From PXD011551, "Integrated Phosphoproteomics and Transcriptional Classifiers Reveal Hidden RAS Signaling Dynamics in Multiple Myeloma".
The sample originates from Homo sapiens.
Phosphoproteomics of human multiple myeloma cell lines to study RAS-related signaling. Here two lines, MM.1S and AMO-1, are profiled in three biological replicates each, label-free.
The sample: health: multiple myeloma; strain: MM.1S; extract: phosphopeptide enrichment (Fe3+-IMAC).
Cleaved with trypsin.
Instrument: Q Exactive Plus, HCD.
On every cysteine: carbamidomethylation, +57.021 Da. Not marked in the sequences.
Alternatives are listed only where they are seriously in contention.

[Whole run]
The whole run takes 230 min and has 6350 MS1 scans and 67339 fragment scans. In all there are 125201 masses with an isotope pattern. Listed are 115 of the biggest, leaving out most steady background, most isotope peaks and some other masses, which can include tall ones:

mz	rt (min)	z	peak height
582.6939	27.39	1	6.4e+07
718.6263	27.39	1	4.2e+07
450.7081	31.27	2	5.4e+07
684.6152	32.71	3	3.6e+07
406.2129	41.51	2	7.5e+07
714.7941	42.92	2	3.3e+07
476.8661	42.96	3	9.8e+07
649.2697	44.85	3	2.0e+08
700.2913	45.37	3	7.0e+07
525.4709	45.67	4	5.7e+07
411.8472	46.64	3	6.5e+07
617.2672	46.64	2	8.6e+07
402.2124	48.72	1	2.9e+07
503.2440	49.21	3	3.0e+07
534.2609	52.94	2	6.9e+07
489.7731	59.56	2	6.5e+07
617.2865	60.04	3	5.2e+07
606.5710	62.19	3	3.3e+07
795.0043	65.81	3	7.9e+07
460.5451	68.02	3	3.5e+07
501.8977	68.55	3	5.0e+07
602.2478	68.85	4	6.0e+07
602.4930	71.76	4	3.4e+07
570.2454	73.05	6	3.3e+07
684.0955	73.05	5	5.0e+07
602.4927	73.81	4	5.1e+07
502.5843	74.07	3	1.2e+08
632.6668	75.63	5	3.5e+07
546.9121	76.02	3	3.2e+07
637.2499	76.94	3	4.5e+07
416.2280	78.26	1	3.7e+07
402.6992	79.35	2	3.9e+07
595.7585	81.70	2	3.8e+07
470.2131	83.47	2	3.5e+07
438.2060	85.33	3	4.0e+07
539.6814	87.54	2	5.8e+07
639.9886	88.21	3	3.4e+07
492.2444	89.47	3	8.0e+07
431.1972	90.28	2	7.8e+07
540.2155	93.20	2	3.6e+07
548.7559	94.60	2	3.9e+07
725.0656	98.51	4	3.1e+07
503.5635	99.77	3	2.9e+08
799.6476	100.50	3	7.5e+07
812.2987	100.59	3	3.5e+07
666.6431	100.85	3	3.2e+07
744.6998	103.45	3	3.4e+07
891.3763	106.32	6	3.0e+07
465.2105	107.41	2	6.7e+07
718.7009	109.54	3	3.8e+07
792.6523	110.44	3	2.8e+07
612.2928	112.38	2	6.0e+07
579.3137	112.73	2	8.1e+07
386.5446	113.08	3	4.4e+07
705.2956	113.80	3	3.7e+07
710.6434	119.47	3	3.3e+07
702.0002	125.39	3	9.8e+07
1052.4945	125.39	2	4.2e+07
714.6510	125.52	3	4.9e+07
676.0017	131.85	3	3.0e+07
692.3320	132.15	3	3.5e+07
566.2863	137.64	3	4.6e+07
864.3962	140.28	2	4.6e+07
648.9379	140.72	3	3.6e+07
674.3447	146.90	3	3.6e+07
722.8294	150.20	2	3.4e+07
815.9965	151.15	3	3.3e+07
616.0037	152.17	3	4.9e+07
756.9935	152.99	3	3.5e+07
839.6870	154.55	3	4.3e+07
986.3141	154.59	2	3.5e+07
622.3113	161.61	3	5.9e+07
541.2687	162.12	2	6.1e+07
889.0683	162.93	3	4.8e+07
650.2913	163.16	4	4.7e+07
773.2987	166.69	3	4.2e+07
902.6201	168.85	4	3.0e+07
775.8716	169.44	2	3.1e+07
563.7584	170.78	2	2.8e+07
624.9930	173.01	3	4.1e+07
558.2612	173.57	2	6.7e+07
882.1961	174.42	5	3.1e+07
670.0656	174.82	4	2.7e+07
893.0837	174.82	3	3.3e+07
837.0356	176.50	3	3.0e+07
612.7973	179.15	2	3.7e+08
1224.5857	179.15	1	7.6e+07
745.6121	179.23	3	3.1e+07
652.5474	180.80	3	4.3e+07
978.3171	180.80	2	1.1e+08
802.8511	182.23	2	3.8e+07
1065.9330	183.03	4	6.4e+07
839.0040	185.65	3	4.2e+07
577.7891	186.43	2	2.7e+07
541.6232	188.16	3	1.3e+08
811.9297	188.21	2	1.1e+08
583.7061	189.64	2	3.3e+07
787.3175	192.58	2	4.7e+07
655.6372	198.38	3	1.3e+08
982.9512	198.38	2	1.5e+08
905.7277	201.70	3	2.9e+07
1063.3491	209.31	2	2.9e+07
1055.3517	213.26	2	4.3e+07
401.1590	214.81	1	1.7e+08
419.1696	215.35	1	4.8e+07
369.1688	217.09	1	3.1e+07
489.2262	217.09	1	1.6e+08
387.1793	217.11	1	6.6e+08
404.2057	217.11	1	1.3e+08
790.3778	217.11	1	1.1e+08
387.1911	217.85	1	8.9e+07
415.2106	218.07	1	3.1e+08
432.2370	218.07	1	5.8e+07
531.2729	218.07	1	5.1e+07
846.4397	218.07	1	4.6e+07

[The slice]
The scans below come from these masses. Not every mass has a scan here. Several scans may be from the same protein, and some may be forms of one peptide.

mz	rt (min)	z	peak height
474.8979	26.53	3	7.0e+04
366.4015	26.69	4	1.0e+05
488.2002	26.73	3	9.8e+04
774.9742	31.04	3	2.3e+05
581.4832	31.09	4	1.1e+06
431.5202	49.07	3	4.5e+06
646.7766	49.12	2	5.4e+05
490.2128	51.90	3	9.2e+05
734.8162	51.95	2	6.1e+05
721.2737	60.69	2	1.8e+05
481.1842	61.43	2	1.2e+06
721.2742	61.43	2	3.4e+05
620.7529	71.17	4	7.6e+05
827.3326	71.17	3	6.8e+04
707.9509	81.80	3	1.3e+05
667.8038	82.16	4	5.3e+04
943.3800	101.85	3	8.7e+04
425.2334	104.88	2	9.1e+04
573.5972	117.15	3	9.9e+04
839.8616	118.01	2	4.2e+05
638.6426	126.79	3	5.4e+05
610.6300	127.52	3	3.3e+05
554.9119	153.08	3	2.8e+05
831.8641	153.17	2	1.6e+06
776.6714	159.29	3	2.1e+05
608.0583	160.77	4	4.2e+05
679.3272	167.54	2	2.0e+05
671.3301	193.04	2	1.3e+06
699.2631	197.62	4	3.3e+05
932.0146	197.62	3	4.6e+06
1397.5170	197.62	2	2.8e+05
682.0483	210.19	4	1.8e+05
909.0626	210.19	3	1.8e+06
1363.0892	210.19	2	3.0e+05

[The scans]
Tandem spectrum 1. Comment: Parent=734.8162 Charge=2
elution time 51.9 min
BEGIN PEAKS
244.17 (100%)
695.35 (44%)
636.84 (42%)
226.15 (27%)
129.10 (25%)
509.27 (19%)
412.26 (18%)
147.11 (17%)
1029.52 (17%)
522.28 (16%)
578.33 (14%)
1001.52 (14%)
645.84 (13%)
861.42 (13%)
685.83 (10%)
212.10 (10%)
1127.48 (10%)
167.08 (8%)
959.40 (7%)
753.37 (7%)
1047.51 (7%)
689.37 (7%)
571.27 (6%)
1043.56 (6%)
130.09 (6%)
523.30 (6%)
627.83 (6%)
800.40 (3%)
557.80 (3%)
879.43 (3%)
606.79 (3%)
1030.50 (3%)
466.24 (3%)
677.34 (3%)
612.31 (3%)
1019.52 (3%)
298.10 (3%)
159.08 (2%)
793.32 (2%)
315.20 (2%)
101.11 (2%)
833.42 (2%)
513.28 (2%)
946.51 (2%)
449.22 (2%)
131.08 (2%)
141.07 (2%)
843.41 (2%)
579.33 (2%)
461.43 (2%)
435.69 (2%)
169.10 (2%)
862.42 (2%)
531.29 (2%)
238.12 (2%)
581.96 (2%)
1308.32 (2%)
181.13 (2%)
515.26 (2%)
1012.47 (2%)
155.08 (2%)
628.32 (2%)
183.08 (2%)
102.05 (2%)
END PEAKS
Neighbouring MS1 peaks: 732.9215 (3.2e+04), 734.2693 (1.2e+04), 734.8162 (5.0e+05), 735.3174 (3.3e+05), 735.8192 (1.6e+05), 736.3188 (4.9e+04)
Fragment ions:
  147.11 y1 +K
  244.17 y2 +P
  315.20 y3 +A
  412.26 y4 +P
  159.08 b2 +AS
  612.31 b6
  793.32 b7 +T[Phospho]
  129.10 y1-H2O
  130.09 y1-NH3
  226.15 y2-H2O
  578.33 y6-H3PO4
  571.27 y10-H3PO4^2
  606.79 y11-H3PO4^2
  141.07 b2-H2O
  212.10 b3-H2O
  695.35 b7-H3PO4
  959.40 b9-H3PO4
  1127.48 b11-H3PO4
  131.08 a2
  685.83 prec-H3PO4^2
  169.10 int. AP
  101.11 imm K
  102.05 imm E
What it could be:
* ASAPERT[Phospho]PS[Phospho]PAPK, 95%
Protein: Putative methyltransferase NSUN5C (NSUN5P2, Q63ZY6) (or a close relative)

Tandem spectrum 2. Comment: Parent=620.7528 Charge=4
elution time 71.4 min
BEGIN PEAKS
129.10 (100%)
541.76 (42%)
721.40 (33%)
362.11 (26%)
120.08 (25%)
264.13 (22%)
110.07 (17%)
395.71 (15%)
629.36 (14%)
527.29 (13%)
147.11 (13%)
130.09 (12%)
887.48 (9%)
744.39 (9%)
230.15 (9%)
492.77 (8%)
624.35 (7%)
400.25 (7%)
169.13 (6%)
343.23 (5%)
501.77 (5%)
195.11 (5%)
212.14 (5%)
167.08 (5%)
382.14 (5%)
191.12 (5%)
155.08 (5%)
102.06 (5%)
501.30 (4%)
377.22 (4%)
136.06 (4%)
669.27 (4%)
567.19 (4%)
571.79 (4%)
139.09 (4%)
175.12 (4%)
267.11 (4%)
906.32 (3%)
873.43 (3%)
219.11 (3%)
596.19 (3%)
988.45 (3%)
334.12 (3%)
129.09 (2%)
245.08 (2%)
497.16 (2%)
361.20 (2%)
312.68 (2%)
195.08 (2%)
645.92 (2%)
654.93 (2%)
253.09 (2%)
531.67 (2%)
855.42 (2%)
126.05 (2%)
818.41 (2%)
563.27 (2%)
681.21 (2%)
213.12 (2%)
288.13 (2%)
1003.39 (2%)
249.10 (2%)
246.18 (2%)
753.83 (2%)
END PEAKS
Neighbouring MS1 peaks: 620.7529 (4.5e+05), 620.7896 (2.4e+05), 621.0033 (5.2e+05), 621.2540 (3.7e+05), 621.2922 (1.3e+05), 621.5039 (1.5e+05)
Fragment ions:
  147.11 y1 +K
  246.18 y2 +V
  343.23 y3 +P
  400.25 y4 +G
  501.30 y5 +T
  629.36 y7 +GA
  230.15 b2 +TK
  377.22 b3 +F
  129.10 y1-H2O
  130.09 y1-NH3
  855.42 y9-NH3
  212.14 b2-H2O
  213.12 b2-NH3
  382.14 int. DEH
  497.16 int. DDEH
  102.06 imm E
  110.07 imm H
  120.08 imm F
What it could be:
* TKFAS[Phospho]DDEHDEHDENGATGPVK at M+1, 90%
Protein: Lupus La protein (SSB, P05455)

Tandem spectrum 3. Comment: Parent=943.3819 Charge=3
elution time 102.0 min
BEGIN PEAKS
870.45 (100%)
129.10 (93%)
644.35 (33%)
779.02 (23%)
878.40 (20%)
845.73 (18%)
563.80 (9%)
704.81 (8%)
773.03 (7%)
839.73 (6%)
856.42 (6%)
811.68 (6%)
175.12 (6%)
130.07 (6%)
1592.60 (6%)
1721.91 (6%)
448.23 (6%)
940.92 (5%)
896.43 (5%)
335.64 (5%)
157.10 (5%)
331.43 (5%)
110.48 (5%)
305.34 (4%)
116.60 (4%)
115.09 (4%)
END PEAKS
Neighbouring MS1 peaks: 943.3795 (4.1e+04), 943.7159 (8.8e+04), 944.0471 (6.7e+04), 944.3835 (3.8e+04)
Fragment ions:
  175.12 y1 +R
  448.23 y4 +AMA
  644.35 y6 +PV
  870.45 y8 +PE
  563.80 y11^2 +GAK
  704.81 y13^2 +S[Phospho]D
  856.42 y17-H3PO4^2
What it could be:
* KAPS[Phospho]AS[Phospho]DSDSKADS[Phospho]DGAKPEPVAMAR, 20%
* KAPS[Phospho]ASDS[Phospho]DSKADS[Phospho]DGAKPEPVAMAR, 15%
* KAPSAS[Phospho]DS[Phospho]DSKADS[Phospho]DGAKPEPVAMAR, 15%
* KAPS[Phospho]AS[Phospho]DSDS[Phospho]KADSDGAKPEPVAMAR, 10%
Protein: Hepatoma-derived growth factor-related protein 2 (HDGFL2, Q7Z4V5), if the peptide is right

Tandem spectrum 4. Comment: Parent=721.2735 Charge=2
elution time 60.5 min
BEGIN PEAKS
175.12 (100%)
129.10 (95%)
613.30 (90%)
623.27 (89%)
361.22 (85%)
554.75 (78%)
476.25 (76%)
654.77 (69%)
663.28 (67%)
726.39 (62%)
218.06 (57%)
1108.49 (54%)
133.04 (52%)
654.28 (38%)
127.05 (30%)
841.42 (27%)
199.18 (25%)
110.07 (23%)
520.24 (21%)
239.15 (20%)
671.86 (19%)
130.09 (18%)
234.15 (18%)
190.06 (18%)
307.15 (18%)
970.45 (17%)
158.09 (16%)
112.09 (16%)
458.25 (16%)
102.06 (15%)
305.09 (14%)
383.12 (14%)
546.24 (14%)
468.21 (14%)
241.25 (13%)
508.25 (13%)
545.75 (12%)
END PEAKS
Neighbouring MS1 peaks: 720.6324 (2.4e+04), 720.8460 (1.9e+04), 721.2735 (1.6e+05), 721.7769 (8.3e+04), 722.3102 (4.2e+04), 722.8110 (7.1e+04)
Fragment ions:
  175.12 y1 +R
  361.22 y3 +SV
  476.25 y4 +D
  613.30 y5 +H
  726.39 y6 +L
  841.42 y7 +D
  218.06 b2 +CG
  305.09 b3 +S
  158.09 y1-NH3
  520.24 y9-H3PO4^2
  133.04 a1
  190.06 a2
  102.06 imm E
  110.07 imm H
  112.09 imm R-NH3
What it could be:
* CGSS[Phospho]EDLHDSVR, 99%
Protein: Hepatoma-derived growth factor-related protein 2 (HDGFL2, Q7Z4V5)

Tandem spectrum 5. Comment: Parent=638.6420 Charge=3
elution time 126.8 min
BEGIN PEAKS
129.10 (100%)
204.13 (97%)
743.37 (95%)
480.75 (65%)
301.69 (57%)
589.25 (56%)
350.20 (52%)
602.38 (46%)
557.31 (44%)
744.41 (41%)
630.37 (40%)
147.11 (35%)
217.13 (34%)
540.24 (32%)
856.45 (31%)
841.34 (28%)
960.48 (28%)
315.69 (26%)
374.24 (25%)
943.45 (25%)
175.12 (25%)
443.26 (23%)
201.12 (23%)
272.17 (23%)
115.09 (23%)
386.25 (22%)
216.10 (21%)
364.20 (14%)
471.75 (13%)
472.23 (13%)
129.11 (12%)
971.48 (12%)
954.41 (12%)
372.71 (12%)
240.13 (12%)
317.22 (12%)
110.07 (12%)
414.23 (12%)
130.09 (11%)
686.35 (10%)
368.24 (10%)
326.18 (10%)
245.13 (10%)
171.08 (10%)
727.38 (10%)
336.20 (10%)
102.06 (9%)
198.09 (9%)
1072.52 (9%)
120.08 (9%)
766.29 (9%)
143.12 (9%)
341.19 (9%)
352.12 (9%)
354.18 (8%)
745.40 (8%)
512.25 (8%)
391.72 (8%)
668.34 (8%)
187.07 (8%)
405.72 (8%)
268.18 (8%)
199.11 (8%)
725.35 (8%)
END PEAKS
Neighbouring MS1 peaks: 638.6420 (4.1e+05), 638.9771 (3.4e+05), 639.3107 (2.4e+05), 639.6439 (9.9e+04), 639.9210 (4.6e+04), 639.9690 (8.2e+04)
Fragment ions:
  147.11 y1 +K
  204.13 y2 +G
  317.22 y3 +I
  374.24 y4 +G
  841.34 y8
  954.41 y9 +L
  386.25 b3 +RKT
  630.37 b5 +PF
  315.69 b5^2
  744.41 b6 +N
  372.71 b6^2
  960.48 b8 +TD
  480.75 b8^2
  129.10 y1-H2O
  130.09 y1-NH3
  443.26 y5-H3PO4
  557.31 y6-H3PO4
  686.35 y7-H3PO4
  743.37 y8-H3PO4
  856.45 y9-H3PO4
  971.48 y10-H3PO4
  1072.52 y11-H3PO4
  268.18 b2-NH3
  368.24 b3-H2O
  727.38 b6-NH3
  364.20 b6-NH3^2
  414.23 b7-H2O^2
  943.45 b8-NH3
  471.75 b8-H2O^2
  472.23 b8-NH3^2
  129.11 a1
  602.38 a5
  187.07 int. GE
  198.09 int. NT-H2O
  199.11 int. TP
  216.10 int. NT
  217.13 int. PF-CO
  245.13 int. PF
  102.06 imm E
  120.08 imm F
What it could be:
* RKTPFNTDLGENS[Phospho]GIGK, 99%
Protein: Mis18-binding protein 1 (MIS18BP1, Q6P0N0)

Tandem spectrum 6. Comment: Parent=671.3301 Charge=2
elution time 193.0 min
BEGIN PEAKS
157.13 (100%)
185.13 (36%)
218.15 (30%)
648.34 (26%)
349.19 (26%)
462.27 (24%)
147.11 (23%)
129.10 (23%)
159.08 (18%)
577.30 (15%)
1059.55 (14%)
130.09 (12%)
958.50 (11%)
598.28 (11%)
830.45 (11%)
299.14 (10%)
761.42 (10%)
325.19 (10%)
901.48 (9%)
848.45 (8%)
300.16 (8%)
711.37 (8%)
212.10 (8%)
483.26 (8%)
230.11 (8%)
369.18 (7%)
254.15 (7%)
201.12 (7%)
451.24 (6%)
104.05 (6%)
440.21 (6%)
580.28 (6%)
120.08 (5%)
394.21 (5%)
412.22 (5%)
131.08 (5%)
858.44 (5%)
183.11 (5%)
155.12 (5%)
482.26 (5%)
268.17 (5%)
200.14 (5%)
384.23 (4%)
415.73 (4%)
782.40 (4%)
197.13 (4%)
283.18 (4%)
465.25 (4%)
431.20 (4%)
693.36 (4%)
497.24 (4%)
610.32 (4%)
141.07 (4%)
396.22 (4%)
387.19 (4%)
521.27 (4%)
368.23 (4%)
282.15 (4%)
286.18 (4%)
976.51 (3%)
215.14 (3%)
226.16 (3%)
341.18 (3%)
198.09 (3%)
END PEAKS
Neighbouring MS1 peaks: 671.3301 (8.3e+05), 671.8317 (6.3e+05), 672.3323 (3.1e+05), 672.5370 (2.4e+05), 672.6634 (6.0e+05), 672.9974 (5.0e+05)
Fragment ions:
  147.11 y1 +K
  218.15 y2 +A
  349.19 y3 +M
  462.27 y4 +I
  577.30 y5 +D
  648.34 y6 +A
  761.42 y7 +L
  185.13 b2 +AI
  286.18 b3 +T
  129.10 y1-H2O
  130.09 y1-NH3
  200.14 y2-H2O
  201.12 y2-NH3
  830.45 y8-H3PO4
  415.73 y8-H3PO4^2
  901.48 y9-H3PO4
  451.24 y9-H3PO4^2
  958.50 y10-H3PO4
  1059.55 y11-H3PO4
  268.17 b3-H2O
  325.19 b4-H2O
  396.22 b5-H2O
  483.26 b6-H3PO4
  782.40 b9-H3PO4
  157.13 a2
  131.08 int. TG-CO
  141.07 int. TG-H2O
  159.08 int. TG
  197.13 int. IT-H2O
  212.10 int. TGA-H2O
  215.14 int. IT
  230.11 int. TGA
  300.16 int. LAD
  431.20 int. ADIM
  104.05 imm M
What it could be:
* AITGAS[Phospho]LADIMAK, 95%
Protein: Large ribosomal subunit protein eL24 (RPL24, P83731)

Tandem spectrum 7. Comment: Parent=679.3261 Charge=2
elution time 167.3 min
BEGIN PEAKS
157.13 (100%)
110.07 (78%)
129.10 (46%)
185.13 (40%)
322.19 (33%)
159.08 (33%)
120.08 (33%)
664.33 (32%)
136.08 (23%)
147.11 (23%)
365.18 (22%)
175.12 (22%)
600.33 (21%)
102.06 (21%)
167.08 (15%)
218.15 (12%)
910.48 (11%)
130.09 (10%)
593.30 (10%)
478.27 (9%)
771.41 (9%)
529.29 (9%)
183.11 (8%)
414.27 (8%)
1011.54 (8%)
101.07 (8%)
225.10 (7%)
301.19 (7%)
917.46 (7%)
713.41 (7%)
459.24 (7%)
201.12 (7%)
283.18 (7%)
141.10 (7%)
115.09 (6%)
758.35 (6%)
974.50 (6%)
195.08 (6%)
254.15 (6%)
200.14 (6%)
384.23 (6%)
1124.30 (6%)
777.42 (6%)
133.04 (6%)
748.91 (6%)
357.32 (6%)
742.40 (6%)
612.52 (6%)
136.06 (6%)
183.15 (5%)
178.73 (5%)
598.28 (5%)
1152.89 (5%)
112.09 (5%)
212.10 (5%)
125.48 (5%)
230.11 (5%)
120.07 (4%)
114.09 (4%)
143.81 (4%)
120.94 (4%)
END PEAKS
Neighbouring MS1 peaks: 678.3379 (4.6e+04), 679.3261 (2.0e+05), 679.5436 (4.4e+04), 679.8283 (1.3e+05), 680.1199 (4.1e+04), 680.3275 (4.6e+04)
Compared with scan 6, this peptide measures about 15.99 Da heavier. The peaks in common include scan 6's b2, y1 and y2. Moved by the same mass: that scan's y3 to 365.18, y4 to 478.27, y5 to 593.30, y6 to 664.33, y7 to 777.42.
Fragment ions:
  147.11 y1 +K
  218.15 y2 +A
  365.18 y3 +M[Oxidation]
  478.27 y4 +I
  593.30 y5 +D
  664.33 y6 +A
  777.42 y7 +L
  185.13 b2 +AI
  129.10 y1-H2O
  130.09 y1-NH3
  200.14 y2-H2O
  201.12 y2-NH3
  414.27 y4-CH4SO
  529.29 y5-CH4SO
  600.33 y6-CH4SO
  459.24 y9-H3PO4^2
  974.50 y10-H3PO4
  157.13 a2
  212.10 int. TGA-H2O
  230.11 int. TGA
What it could be:
* AITGAS[Phospho]LADIM[Oxidation]AK, 90%
* AIT[Phospho]GASLADIM[Oxidation]AK, 5%
Protein: Large ribosomal subunit protein eL24 (RPL24, P83731)

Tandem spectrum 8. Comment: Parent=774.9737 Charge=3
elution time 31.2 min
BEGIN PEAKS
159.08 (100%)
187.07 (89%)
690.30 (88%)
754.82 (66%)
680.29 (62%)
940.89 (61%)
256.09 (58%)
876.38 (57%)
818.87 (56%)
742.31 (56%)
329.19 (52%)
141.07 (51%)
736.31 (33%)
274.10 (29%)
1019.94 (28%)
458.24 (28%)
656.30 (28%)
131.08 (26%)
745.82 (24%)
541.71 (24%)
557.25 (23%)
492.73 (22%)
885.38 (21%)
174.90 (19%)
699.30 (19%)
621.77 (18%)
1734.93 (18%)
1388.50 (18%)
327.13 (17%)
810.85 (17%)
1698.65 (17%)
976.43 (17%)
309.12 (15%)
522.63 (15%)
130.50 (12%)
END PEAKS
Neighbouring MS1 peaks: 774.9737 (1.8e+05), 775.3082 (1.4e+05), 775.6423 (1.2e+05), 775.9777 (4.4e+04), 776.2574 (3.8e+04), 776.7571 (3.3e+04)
Fragment ions:
  329.19 y3 +GPR
  458.24 y4 +E
  541.71 y9^2
  187.07 b2 +GE
  274.10 b3 +S
  656.30 y6-H3PO4
  492.73 y9-H3PO4^2
  557.25 y10-H3PO4^2
  621.77 y11-H3PO4^2
  690.30 y12-H3PO4^2
  754.82 y13-H3PO4^2
  818.87 y14-H3PO4^2
  876.38 y15-H3PO4^2
  940.89 y16-H3PO4^2
  976.43 y17-H3PO4^2
  1019.94 y18-H3PO4^2
  256.09 b3-H2O
  327.13 b4-H2O
  699.30 b7-H2O
  159.08 a2
  742.31 prec-H3PO4^3
What it could be:
* GESAEDKEHEEGRDS[Phospho]EEGPR, 99%
Protein: Hepatoma-derived growth factor-related protein 2 (HDGFL2, Q7Z4V5)

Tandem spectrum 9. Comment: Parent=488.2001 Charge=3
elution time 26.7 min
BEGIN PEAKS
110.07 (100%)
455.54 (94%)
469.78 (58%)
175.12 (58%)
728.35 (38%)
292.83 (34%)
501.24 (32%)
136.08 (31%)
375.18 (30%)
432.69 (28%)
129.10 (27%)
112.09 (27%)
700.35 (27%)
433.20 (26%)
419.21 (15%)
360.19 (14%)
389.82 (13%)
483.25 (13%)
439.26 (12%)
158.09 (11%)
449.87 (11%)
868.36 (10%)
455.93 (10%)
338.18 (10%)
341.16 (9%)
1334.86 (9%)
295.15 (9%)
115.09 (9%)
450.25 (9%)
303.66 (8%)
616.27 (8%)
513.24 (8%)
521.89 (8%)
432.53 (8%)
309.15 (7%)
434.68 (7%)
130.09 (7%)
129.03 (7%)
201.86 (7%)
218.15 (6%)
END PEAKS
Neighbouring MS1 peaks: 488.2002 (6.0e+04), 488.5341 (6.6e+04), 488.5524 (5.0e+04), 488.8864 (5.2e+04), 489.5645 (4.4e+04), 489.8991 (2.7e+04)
Fragment ions:
  175.12 y1 +R
  338.18 y2 +Y
  501.24 y3 +Y
  616.27 y4 +D
  868.36 y6 +HD
  434.68 y6^2
  432.53 y9^3 +RDR
  158.09 y1-NH3
  341.16 b3-H3PO4
  375.18 b6-H3PO4^2
  432.69 b7-H3PO4^2
  455.54 prec-H3PO4^3
  110.07 imm H
  112.09 imm R-NH3
  136.08 imm Y
What it could be:
* S[Phospho]RDRHDDYYR, 99%
Protein: Cleavage and polyadenylation specificity factor subunit 6 (CPSF6, Q16630)

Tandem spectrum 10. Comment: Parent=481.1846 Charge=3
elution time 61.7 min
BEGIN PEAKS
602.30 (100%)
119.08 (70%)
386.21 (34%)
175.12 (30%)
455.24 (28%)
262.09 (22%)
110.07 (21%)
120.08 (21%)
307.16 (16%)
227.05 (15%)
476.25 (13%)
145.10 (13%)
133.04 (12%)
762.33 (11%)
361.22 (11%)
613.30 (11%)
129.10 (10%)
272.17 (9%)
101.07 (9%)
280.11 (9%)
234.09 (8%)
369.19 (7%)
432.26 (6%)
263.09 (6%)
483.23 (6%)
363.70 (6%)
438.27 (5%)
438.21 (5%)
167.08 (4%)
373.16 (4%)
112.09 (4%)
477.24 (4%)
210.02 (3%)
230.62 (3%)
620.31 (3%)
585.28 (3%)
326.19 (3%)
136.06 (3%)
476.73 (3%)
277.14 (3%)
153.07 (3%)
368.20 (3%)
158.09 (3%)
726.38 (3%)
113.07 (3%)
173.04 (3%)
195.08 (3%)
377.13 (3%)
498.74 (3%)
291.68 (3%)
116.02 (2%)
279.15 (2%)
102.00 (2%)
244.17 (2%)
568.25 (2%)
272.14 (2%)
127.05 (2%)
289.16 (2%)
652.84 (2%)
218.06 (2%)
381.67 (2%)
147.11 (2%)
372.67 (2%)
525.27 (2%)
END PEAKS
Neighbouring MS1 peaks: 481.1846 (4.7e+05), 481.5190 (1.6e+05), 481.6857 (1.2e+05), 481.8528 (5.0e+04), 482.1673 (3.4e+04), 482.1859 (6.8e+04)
Same neutral mass as scan 4, at another charge. A modification may sit on another residue here, which would move the fragments between the two sites. Recurring here: scan 4's b2, y1, y3, y4, y5 and y6.
Fragment ions:
  175.12 y1 +R
  361.22 y3 +SV
  476.25 y4 +D
  613.30 y5 +H
  307.16 y5^2
  726.38 y6 +L
  363.70 y6^2
  218.06 b2 +CG
  158.09 y1-NH3
  476.73 y8-H2O^2
  133.04 a1
  110.07 imm H
  112.09 imm R-NH3
What it could be:
* CGS[Phospho]SEDLHDSVR, 50%
* CGSS[Phospho]EDLHDSVR, 45%
Protein: Hepatoma-derived growth factor-related protein 2 (HDGFL2, Q7Z4V5)

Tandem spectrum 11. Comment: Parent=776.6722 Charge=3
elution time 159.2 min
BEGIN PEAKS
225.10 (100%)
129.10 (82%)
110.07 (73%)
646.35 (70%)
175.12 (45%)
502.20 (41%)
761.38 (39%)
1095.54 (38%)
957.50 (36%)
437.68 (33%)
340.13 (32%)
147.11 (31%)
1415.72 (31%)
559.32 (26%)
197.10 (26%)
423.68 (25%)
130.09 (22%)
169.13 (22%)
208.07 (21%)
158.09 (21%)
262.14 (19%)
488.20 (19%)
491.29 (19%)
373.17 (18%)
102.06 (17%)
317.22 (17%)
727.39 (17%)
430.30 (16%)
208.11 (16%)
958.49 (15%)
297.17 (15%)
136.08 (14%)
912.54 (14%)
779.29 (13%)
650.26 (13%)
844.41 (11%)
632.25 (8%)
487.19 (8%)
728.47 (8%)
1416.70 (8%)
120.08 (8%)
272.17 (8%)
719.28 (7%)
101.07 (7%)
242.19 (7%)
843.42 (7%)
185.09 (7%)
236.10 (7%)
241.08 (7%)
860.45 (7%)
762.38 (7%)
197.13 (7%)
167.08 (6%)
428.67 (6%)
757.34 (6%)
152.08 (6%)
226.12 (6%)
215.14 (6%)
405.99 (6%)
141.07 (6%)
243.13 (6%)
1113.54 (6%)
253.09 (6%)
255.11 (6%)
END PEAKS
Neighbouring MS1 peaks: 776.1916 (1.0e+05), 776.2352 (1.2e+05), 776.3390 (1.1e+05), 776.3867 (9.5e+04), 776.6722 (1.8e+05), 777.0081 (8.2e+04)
Fragment ions:
  175.12 y1 +R
  559.32 y5
  646.35 y6 +S
  761.38 y7 +D
  860.45 y8 +V
  957.50 y9 +P
  225.10 b2 +SH
  340.13 b3 +D
  487.19 b4 +F
  650.26 b5 +Y
  437.68 b7^2 +SH
  502.20 b8^2 +E
  158.09 y1-NH3
  843.42 y8-NH3
  1113.54 y11-H3PO4
  632.25 b5-H2O
  719.28 b6-H2O
  428.67 b7-H2O^2
  197.10 a2
  167.08 int. SP-H2O
  169.13 int. PV-CO
  185.09 int. SP
  197.13 int. PV
  215.14 int. EL-CO
  243.13 int. EL
  253.09 int. HD
  102.06 imm E
  110.07 imm H
  120.08 imm F
  136.08 imm Y
What it could be:
* SHDFYSHELSS[Phospho]PVDSPSSLR at M+1, 80%
* SHDFYSHELS[Phospho]SPVDSPSSLR at M+1, 20%
Protein: Mitogen-activated protein kinase kinase kinase 1 (MAP3K1, Q13233)

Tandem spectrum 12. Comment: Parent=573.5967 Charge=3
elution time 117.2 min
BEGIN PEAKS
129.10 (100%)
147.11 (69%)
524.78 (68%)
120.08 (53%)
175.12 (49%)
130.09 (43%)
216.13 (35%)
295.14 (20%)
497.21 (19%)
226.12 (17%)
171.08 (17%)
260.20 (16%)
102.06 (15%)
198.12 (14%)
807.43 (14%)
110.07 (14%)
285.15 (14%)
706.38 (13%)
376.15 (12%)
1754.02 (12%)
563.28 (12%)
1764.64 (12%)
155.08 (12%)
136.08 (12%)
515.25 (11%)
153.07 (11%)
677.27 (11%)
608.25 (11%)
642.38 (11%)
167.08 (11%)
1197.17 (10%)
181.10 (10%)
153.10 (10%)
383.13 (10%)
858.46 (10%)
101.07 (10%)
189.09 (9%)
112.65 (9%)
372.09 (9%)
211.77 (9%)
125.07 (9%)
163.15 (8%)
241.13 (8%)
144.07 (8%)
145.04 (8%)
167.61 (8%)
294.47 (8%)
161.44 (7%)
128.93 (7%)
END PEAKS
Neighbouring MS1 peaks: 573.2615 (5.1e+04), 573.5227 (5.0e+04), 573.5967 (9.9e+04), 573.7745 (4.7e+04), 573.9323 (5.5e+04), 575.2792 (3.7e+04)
Fragment ions:
  147.11 y1 +K
  260.20 y2 +L
  706.38 y6
  807.43 y7 +T
  216.13 b2 +KS
  383.13 b3 +S[Phospho]
  608.25 b5 +PQ
  129.10 y1-H2O
  130.09 y1-NH3
  642.38 y6-CH4SO
  198.12 b2-H2O
  285.15 b3-H3PO4
  677.27 b6-H2O
  376.15 int. M[Oxidation]DL
  101.07 imm Q
What it could be:
* KSS[Phospho]PQSTDTAM[Oxidation]DLLK at M+1, 90%
Protein: HMG domain-containing protein 4 (HMGXB4, Q9UGU5)

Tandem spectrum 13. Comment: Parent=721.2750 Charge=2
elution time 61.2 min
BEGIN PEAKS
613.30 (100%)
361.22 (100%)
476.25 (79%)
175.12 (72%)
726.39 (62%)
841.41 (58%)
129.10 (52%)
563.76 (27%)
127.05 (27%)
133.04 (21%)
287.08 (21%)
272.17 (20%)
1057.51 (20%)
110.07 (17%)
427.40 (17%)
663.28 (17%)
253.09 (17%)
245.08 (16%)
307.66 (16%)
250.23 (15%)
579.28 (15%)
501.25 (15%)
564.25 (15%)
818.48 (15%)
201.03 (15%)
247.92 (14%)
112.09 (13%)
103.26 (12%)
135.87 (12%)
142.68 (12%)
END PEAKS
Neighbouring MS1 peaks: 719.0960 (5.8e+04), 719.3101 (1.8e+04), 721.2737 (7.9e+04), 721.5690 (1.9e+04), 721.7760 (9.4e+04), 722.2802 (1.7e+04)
Same precursor as scan 4. A modification may sit on another residue here, which would move the fragments between the two sites. The peaks in common include scan 4's y1, y3, y4, y5, y6 and y7.
Fragment ions:
  175.12 y1 +R
  361.22 y3 +SV
  476.25 y4 +D
  613.30 y5 +H
  726.39 y6 +L
  841.41 y7 +D
  563.76 y10-H3PO4^2
  287.08 b3-H3PO4
  133.04 a1
  245.08 int. ED
  253.09 int. HD
  110.07 imm H
  112.09 imm R-NH3
What it could be:
* CGS[Phospho]SEDLHDSVR, 80%
* CGSS[Phospho]EDLHDSVR, 15%
Protein: Hepatoma-derived growth factor-related protein 2 (HDGFL2, Q7Z4V5)

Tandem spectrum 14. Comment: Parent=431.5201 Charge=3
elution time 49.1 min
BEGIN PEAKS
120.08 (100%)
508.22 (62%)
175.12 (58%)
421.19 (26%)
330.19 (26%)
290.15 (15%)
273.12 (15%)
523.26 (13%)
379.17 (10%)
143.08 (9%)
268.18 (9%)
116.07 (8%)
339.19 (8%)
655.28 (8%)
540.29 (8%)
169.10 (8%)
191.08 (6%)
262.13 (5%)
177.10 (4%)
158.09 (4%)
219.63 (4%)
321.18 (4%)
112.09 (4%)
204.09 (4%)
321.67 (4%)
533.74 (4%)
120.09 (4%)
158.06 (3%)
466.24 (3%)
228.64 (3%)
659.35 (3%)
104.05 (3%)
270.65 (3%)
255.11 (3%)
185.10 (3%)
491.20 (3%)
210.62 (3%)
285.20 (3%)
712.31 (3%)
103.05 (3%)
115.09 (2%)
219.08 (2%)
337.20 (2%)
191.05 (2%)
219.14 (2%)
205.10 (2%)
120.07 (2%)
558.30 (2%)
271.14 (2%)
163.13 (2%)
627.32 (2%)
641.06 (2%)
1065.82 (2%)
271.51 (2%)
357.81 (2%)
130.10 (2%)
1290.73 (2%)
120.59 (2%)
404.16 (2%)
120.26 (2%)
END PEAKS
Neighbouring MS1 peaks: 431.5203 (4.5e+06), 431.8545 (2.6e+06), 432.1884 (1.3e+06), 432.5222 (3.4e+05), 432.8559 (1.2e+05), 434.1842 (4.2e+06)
Fragment ions:
  175.12 y1 +R
  290.15 y2 +D
  421.19 y3 +M
  508.22 y4 +S
  655.28 y5 +F
  712.31 y6 +G
  285.20 b2 +KR
  158.09 y1-NH3
  273.12 y2-NH3
  404.16 y3-NH3
  491.20 y4-NH3
  533.74 y9-H3PO4^2
  268.18 b2-NH3
  540.29 b5-H3PO4
  270.65 b5-H3PO4^2
  191.08 int. SM-CO
  219.08 int. SM
  104.05 imm M
  112.09 imm R-NH3
  120.08 imm F
What it could be:
* KRS[Phospho]EGFSMDR, 99%
Protein: Hepatoma-derived growth factor-related protein 2 (HDGFL2, Q7Z4V5)

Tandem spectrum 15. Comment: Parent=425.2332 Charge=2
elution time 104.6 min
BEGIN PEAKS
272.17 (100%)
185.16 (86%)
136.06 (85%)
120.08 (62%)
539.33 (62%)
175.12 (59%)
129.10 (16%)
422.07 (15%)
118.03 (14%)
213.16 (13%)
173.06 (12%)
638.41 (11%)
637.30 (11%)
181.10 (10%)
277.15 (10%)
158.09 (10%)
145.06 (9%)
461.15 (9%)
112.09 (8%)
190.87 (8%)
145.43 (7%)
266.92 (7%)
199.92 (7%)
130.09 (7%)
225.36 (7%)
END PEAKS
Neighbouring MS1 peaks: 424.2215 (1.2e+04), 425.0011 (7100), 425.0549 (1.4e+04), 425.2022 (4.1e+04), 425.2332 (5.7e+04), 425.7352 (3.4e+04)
Fragment ions:
  175.12 y1 +R
  272.17 y2 +P
  637.30 y5 +LAT[Phospho]
  213.16 b2 +IV
  158.09 y1-NH3
  539.33 y5-H3PO4
  638.41 y6-H3PO4
  185.16 a2
  112.09 imm R-NH3
What it could be:
* IVLAT[Phospho]PR, 98%
Protein: Mis18-binding protein 1 (MIS18BP1, Q6P0N0)

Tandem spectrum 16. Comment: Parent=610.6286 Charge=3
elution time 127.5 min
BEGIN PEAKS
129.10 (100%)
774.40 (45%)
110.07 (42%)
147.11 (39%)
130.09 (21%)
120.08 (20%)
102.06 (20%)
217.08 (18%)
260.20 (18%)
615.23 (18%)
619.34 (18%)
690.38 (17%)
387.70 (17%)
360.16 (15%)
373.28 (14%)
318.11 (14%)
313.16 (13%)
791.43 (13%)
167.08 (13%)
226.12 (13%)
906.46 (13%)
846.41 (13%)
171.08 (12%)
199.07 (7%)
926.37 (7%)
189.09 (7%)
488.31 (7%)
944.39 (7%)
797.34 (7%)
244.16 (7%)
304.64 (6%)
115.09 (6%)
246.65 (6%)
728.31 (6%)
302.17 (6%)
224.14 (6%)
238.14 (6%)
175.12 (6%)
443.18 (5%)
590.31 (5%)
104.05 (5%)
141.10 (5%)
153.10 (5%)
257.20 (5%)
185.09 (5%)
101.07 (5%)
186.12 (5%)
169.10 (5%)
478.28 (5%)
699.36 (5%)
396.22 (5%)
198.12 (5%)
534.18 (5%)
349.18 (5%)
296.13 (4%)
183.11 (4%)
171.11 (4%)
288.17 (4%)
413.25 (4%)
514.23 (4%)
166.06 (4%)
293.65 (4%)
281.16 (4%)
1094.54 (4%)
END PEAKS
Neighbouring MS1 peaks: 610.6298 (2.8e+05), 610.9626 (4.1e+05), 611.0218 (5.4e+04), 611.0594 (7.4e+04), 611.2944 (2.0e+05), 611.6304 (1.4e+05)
Fragment ions:
  147.11 y1 +K
  260.20 y2 +L
  373.28 y3 +L
  488.31 y4 +D
  619.34 y5 +M
  690.38 y6 +A
  791.43 y7 +T
  396.22 y7^2
  906.46 y8 +D
  1094.54 y10 +ST
  257.20 b2 +KK
  129.10 b2^2
  304.64 b5^2 +SS[Phospho]P
  130.09 y1-NH3
  774.40 y7-NH3
  387.70 y7-NH3^2
  413.25 b4-H3PO4
  296.13 b5-NH3^2
  360.16 b6-NH3^2
  171.08 int. ST-H2O
  189.09 int. ST
  198.12 int. PQ-CO
  199.07 int. TD-H2O
  217.08 int. TD
  226.12 int. PQ
  318.11 int. AMD
  101.07 imm Q
  104.05 imm M
What it could be:
* KKSS[Phospho]PQSTDTAMDLLK, 70%
* KKS[Phospho]SPQSTDTAMDLLK, 25%
Protein: HMG domain-containing protein 4 (HMGXB4, Q9UGU5)

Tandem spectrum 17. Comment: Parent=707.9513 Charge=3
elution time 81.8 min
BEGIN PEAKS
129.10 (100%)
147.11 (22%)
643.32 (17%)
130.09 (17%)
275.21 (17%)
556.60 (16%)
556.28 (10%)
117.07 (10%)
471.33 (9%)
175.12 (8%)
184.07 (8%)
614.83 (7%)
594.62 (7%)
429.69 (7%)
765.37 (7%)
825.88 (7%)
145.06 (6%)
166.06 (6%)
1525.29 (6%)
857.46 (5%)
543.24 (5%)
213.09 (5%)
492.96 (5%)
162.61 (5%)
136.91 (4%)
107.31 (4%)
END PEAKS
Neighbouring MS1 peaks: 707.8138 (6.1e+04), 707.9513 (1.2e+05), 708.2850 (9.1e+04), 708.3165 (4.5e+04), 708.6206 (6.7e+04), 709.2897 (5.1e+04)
Fragment ions:
  147.11 y1 +K
  275.21 y2 +K
  471.33 y4 +PV
  614.83 y10^2
  765.37 y13^2 +GDE
  145.06 b2 +GS
  129.10 y1-H2O
  130.09 y1-NH3
  184.07 b3-H2O
  117.07 a2
What it could be:
* GSGGS[Phospho]S[Phospho]GDELREDDEPVKK, 45%
* GS[Phospho]GGSS[Phospho]GDELREDDEPVKK, 25%
* GS[Phospho]GGS[Phospho]SGDELREDDEPVKK, 20%
Protein: Hepatoma-derived growth factor-related protein 2 (HDGFL2, Q7Z4V5)

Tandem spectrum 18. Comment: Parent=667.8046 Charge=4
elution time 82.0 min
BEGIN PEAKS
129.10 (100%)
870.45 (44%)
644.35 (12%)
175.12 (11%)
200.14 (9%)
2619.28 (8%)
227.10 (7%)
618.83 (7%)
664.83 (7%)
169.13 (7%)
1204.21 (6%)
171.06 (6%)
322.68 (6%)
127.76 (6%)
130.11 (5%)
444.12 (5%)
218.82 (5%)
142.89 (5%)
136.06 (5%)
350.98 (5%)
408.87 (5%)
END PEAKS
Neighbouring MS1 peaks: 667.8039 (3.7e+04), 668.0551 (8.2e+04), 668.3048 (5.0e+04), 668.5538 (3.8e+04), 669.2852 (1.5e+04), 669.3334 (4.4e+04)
Fragment ions:
  175.12 y1 +R
  644.35 y6
  322.68 y6^2
  870.45 y8 +PE
  664.83 y13^2
  200.14 b2 +KA
What it could be:
* KAPS[Phospho]ASDSDSKADSDGAKPEPVAMAR, 15%
* KAPSASDSDS[Phospho]KADSDGAKPEPVAMAR, 15%
* KAPSASDS[Phospho]DSKADSDGAKPEPVAMAR, 15%
* KAPSAS[Phospho]DSDSKADSDGAKPEPVAMAR, 15%
Protein: Hepatoma-derived growth factor-related protein 2 (HDGFL2, Q7Z4V5), if the peptide is right

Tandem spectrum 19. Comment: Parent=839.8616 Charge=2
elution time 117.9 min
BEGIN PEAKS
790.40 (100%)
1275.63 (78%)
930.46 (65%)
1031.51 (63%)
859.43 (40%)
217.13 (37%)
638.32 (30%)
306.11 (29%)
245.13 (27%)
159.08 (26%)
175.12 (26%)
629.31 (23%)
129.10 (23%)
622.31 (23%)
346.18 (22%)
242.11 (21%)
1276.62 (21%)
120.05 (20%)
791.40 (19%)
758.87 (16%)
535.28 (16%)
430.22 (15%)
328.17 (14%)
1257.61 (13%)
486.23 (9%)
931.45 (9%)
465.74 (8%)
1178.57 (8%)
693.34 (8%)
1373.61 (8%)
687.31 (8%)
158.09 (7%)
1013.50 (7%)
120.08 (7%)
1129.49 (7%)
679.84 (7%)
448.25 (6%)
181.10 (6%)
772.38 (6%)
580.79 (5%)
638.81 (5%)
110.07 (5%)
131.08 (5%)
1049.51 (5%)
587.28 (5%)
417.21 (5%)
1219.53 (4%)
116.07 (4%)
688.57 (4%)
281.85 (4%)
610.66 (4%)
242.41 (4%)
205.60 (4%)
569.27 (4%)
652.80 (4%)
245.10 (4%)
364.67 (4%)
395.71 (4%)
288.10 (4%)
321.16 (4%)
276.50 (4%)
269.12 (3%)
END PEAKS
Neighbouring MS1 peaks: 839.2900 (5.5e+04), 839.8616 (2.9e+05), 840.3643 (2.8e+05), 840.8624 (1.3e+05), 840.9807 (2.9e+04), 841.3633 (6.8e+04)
Fragment ions:
  175.12 y1 +R
  448.25 y4 +TTA
  535.28 y5 +S
  622.31 y6 +S
  693.34 y7 +A
  790.40 y8 +P
  395.71 y8^2
  1129.49 y11 +TAS[Phospho]
  1373.61 y13 +PF
  687.31 y13^2
  159.08 b2 +SA
  306.11 b3 +M[Oxidation]
  158.09 y1-NH3
  859.43 y9-H3PO4
  430.22 y9-H3PO4^2
  930.46 y10-H3PO4
  465.74 y10-H3PO4^2
  1031.51 y11-H3PO4
  1178.57 y12-H3PO4
  1275.63 y13-H3PO4
  638.32 y13-H3PO4^2
  242.11 b3-CH4SO
  288.10 b3-H2O
  486.23 b5-CH4SO
  587.28 b6-CH4SO
  131.08 a2
  217.13 int. PF-CO
  245.10 int. M[Oxidation]P
  245.13 int. PF
  328.17 int. PFT-H2O
  346.18 int. PFT
  417.21 int. PFTA
  120.08 imm F
What it could be:
* SAM[Oxidation]PFTAS[Phospho]PASSTTAR, 99%
Protein: PDZ and LIM domain protein 1 (PDLIM1, O00151)

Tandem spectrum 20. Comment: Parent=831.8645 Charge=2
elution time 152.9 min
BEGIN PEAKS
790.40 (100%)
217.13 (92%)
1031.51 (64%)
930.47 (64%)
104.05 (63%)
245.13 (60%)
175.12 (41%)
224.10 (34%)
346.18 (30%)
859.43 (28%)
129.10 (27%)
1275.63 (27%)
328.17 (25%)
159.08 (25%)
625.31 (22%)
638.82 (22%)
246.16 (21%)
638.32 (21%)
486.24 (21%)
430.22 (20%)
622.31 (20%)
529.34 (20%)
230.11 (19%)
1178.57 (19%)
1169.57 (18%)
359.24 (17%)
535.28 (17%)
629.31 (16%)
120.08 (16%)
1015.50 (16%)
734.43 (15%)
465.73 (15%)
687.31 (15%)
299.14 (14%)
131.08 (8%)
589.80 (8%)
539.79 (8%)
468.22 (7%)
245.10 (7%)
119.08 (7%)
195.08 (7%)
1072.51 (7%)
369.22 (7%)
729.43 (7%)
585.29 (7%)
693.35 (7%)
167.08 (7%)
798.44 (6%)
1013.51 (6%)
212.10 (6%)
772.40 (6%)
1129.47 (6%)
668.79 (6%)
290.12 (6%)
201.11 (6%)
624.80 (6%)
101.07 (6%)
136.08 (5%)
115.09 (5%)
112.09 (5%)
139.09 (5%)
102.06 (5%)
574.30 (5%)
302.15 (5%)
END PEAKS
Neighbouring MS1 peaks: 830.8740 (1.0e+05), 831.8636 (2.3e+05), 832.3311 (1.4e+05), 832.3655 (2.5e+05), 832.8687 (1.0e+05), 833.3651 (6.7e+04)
Compared with scan 19, the neutral mass is about 15.99 Da lighter. The peaks in common include scan 19's b2, y1, y5, y6, y7, y8 and y13^2. Moved by the same mass: scan 19's b3 to 290.12.
Fragment ions:
  175.12 y1 +R
  246.16 y2 +A
  535.28 y5 +STT
  622.31 y6 +S
  693.35 y7 +A
  790.40 y8 +P
  687.31 y13^2
  159.08 b2 +SA
  290.12 b3 +M
  772.40 y8-H2O
  859.43 y9-H3PO4
  430.22 y9-H3PO4^2
  930.47 y10-H3PO4
  465.73 y10-H3PO4^2
  1031.51 y11-H3PO4
  1178.57 y12-H3PO4
  589.80 y12-H3PO4^2
  1275.63 y13-H3PO4
  638.32 y13-H3PO4^2
  131.08 a2
  217.13 int. PF-CO
  245.13 int. PF
  328.17 int. PFT-H2O
  346.18 int. PFT
  104.05 imm M
  112.09 imm R-NH3
  120.08 imm F
  638.82 y13-H3PO4^2 13C
What it could be:
* SAMPFTAS[Phospho]PASSTTAR, 99%
Protein: PDZ and LIM domain protein 1 (PDLIM1, O00151)

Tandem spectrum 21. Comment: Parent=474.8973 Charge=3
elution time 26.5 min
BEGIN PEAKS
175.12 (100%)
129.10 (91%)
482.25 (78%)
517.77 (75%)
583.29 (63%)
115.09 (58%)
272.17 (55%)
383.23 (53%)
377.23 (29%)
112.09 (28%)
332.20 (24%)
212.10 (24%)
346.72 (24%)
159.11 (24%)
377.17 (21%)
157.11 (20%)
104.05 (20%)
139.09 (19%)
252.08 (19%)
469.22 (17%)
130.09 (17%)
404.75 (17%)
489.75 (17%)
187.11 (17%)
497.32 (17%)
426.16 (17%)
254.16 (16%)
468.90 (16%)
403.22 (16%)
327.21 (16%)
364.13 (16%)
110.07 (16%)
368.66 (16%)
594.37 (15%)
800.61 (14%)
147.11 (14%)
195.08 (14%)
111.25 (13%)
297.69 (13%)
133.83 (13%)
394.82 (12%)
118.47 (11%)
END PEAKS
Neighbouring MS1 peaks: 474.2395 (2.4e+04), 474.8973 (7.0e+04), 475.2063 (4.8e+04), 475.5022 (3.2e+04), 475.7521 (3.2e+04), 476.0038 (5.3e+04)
Fragment ions: no assignments
What it could be: no peptide assigned

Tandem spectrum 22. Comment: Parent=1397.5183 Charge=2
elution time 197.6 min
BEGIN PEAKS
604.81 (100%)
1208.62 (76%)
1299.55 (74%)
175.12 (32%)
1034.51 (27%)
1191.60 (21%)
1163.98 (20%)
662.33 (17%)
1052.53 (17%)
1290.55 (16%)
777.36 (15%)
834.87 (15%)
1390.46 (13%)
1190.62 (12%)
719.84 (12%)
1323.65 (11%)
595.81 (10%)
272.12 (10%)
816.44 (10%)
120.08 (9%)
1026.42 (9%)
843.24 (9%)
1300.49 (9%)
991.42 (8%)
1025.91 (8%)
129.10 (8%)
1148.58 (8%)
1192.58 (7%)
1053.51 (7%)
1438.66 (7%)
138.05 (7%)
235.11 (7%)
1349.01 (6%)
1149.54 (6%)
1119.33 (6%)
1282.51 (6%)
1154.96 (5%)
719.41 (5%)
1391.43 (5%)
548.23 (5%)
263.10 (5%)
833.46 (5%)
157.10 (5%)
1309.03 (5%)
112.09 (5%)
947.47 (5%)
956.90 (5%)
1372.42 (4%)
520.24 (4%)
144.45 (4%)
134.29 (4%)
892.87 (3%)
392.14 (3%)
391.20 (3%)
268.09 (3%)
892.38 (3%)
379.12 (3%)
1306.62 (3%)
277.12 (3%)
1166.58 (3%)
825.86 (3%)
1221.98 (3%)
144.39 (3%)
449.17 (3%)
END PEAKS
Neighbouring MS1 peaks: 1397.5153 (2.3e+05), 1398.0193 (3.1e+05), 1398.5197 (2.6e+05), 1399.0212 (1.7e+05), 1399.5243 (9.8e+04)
Fragment ions:
  175.12 y1 +R
  719.41 y6
  833.46 y7 +N
  1208.62 y10 +PFM
  1323.65 y11 +D
  662.33 y11^2
  1438.66 y12 +D
  719.84 y12^2
  777.36 y13^2 +D
  834.87 y14^2 +D
  892.38 y15^2 +D
  956.90 y16^2 +E
  157.10 b2 +GV
  272.12 b3 +D
  548.23 b5 +FE
  816.44 y7-NH3
  947.47 y8-NH3
  1190.62 y10-H2O
  1191.60 y10-NH3
  1306.62 y11-NH3
  825.86 y14-H2O^2
  991.42 y17-H3PO4^2
  129.10 a2
  520.24 a5
  235.11 int. DF-CO
  263.10 int. DF
  277.12 int. FE
  392.14 int. DFE
  112.09 imm R-NH3
  120.08 imm F
What it could be:
* GVDFES[Phospho]S[Phospho]EDDDDDPFMNTSSLRR, 99%
Protein: Double-strand break repair protein MRE11 (MRE11, P49959)

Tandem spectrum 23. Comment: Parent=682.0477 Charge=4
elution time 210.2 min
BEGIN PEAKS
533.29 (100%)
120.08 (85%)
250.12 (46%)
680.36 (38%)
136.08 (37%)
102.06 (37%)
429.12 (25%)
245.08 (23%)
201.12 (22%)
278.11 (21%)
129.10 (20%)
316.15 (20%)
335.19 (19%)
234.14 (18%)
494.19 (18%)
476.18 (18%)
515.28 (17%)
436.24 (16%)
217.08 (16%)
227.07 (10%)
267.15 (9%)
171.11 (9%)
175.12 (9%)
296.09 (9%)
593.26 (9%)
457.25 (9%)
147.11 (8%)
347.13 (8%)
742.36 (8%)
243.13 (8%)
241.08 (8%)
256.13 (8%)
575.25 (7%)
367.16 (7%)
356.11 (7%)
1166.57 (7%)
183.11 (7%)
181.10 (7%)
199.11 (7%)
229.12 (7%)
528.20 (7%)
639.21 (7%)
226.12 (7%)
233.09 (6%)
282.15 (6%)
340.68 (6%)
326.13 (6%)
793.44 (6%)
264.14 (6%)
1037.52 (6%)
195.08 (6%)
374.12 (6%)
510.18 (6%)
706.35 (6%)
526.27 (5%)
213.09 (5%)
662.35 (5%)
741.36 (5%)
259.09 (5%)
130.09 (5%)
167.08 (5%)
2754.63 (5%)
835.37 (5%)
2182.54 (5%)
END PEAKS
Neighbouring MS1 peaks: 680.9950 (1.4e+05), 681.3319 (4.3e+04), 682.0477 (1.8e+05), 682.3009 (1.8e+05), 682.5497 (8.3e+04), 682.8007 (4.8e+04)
Fragment ions:
  147.11 y1 +K
  234.14 y2 +S
  335.19 y3 +T
  436.24 y4 +T
  533.29 y5 +P
  267.15 y5^2
  680.36 y6 +F
  340.68 y6^2
  793.44 y7 +I
  1037.52 y9 +ED
  1166.57 y10 +E
  278.11 b2 +NY
  494.19 b4 +SE
  593.26 b5 +V
  706.35 b6 +I
  835.37 b7 +E
  129.10 y1-H2O
  130.09 y1-NH3
  515.28 y5-H2O
  662.35 y6-H2O
  347.13 b3-H2O
  476.18 b4-H2O
  575.25 b5-H2O
  250.12 a2
  171.11 int. PT-CO
  181.10 int. PT-H2O
  199.11 int. PT
  201.12 int. EV-CO
  217.08 int. SE
  227.07 int. DE-H2O
  229.12 int. EV
  241.08 int. EE-H2O
  243.13 int. IE
  245.08 int. DE
  259.09 int. EE
  316.15 int. SEV
  356.11 int. EED-H2O
  374.12 int. EED
  102.06 imm E
  120.08 imm F
  136.08 imm Y
What it could be:
* NYSEVIEVDES[Phospho]DVEEDIFPTTSK, 99%
Protein: Double-strand break repair protein MRE11 (MRE11, P49959)

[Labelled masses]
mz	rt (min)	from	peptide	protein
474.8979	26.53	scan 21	unknown	-
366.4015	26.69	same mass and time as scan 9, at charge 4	S[Phospho]RDRHDDYYR	CPSF6
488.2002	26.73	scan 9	S[Phospho]RDRHDDYYR	CPSF6
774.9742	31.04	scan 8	GESAEDKEHEEGRDS[Phospho]EEGPR	HDGFL2
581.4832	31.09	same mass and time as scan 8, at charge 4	GESAEDKEHEEGRDS[Phospho]EEGPR	HDGFL2
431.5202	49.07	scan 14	KRS[Phospho]EGFSMDR	HDGFL2
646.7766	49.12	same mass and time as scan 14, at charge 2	KRS[Phospho]EGFSMDR	HDGFL2
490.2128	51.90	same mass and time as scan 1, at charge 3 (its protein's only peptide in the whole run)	ASAPERT[Phospho]PS[Phospho]PAPK	NSUN5P2 (or a close relative) (rests on one peptide)
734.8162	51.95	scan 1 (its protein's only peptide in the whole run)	ASAPERT[Phospho]PS[Phospho]PAPK	NSUN5P2 (or a close relative) (rests on one peptide)
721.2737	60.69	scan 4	CGSS[Phospho]EDLHDSVR	HDGFL2
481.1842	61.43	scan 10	CGS[Phospho]SEDLHDSVR (site uncertain)	HDGFL2
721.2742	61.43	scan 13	CGS[Phospho]SEDLHDSVR (site uncertain)	HDGFL2
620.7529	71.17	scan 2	TKFAS[Phospho]DDEHDEHDENGATGPVK at M+1	SSB
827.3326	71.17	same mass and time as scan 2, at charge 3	TKFAS[Phospho]DDEHDEHDENGATGPVK at M+1	SSB
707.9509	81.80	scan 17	GSGGS[Phospho]S[Phospho]GDELREDDEPVKK (site uncertain)	HDGFL2
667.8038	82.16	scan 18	KAPS[Phospho]ASDSDSKADSDGAKPEPVAMAR (only a guess)	HDGFL2, if the peptide is right
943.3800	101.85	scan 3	KAPS[Phospho]AS[Phospho]DSDSKADS[Phospho]DGAKPEPVAMAR (only a guess)	HDGFL2, if the peptide is right
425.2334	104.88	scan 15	IVLAT[Phospho]PR	MIS18BP1
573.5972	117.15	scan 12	KSS[Phospho]PQSTDTAM[Oxidation]DLLK at M+1	HMGXB4
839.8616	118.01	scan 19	SAM[Oxidation]PFTAS[Phospho]PASSTTAR	PDLIM1
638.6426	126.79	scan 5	RKTPFNTDLGENS[Phospho]GIGK	MIS18BP1
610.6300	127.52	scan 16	KKSS[Phospho]PQSTDTAMDLLK (site uncertain)	HMGXB4
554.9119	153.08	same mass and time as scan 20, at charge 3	SAMPFTAS[Phospho]PASSTTAR	PDLIM1
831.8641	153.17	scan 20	SAMPFTAS[Phospho]PASSTTAR	PDLIM1
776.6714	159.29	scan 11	SHDFYSHELSS[Phospho]PVDSPSSLR at M+1 (site uncertain)	MAP3K1
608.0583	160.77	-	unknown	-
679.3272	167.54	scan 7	AITGAS[Phospho]LADIM[Oxidation]AK (site uncertain)	RPL24
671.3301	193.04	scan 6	AITGAS[Phospho]LADIMAK	RPL24
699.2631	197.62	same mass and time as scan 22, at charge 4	GVDFES[Phospho]S[Phospho]EDDDDDPFMNTSSLRR	MRE11
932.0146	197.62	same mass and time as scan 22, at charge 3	GVDFES[Phospho]S[Phospho]EDDDDDPFMNTSSLRR	MRE11
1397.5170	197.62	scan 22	GVDFES[Phospho]S[Phospho]EDDDDDPFMNTSSLRR	MRE11
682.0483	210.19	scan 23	NYSEVIEVDES[Phospho]DVEEDIFPTTSK	MRE11
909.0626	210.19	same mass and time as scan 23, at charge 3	NYSEVIEVDES[Phospho]DVEEDIFPTTSK	MRE11
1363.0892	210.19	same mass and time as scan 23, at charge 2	NYSEVIEVDES[Phospho]DVEEDIFPTTSK	MRE11

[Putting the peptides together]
- Scans 4, 8, 10, 13, 14 and 17: 4 peptides of Hepatoma-derived growth factor-related protein 2 (HDGFL2, Q7Z4V5). These scans cover residues 365-383, 452-461 and 611-642 of its 671 residues. Scans 3 and 18 may belong here too.
- Scans 5 and 15: 2 peptides of Mis18-binding protein 1 (MIS18BP1, Q6P0N0). These scans cover residues 342-348 and 1092-1108 of its 1132 residues.
- Scans 12 and 16: 2 peptides of HMG domain-containing protein 4 (HMGXB4, Q9UGU5). These scans cover residues 99-114 of its 601 residues.
- Scans 22 and 23: 2 peptides of Double-strand break repair protein MRE11 (MRE11, P49959). These scans cover residues 639-661 and 683-705 of its 708 residues.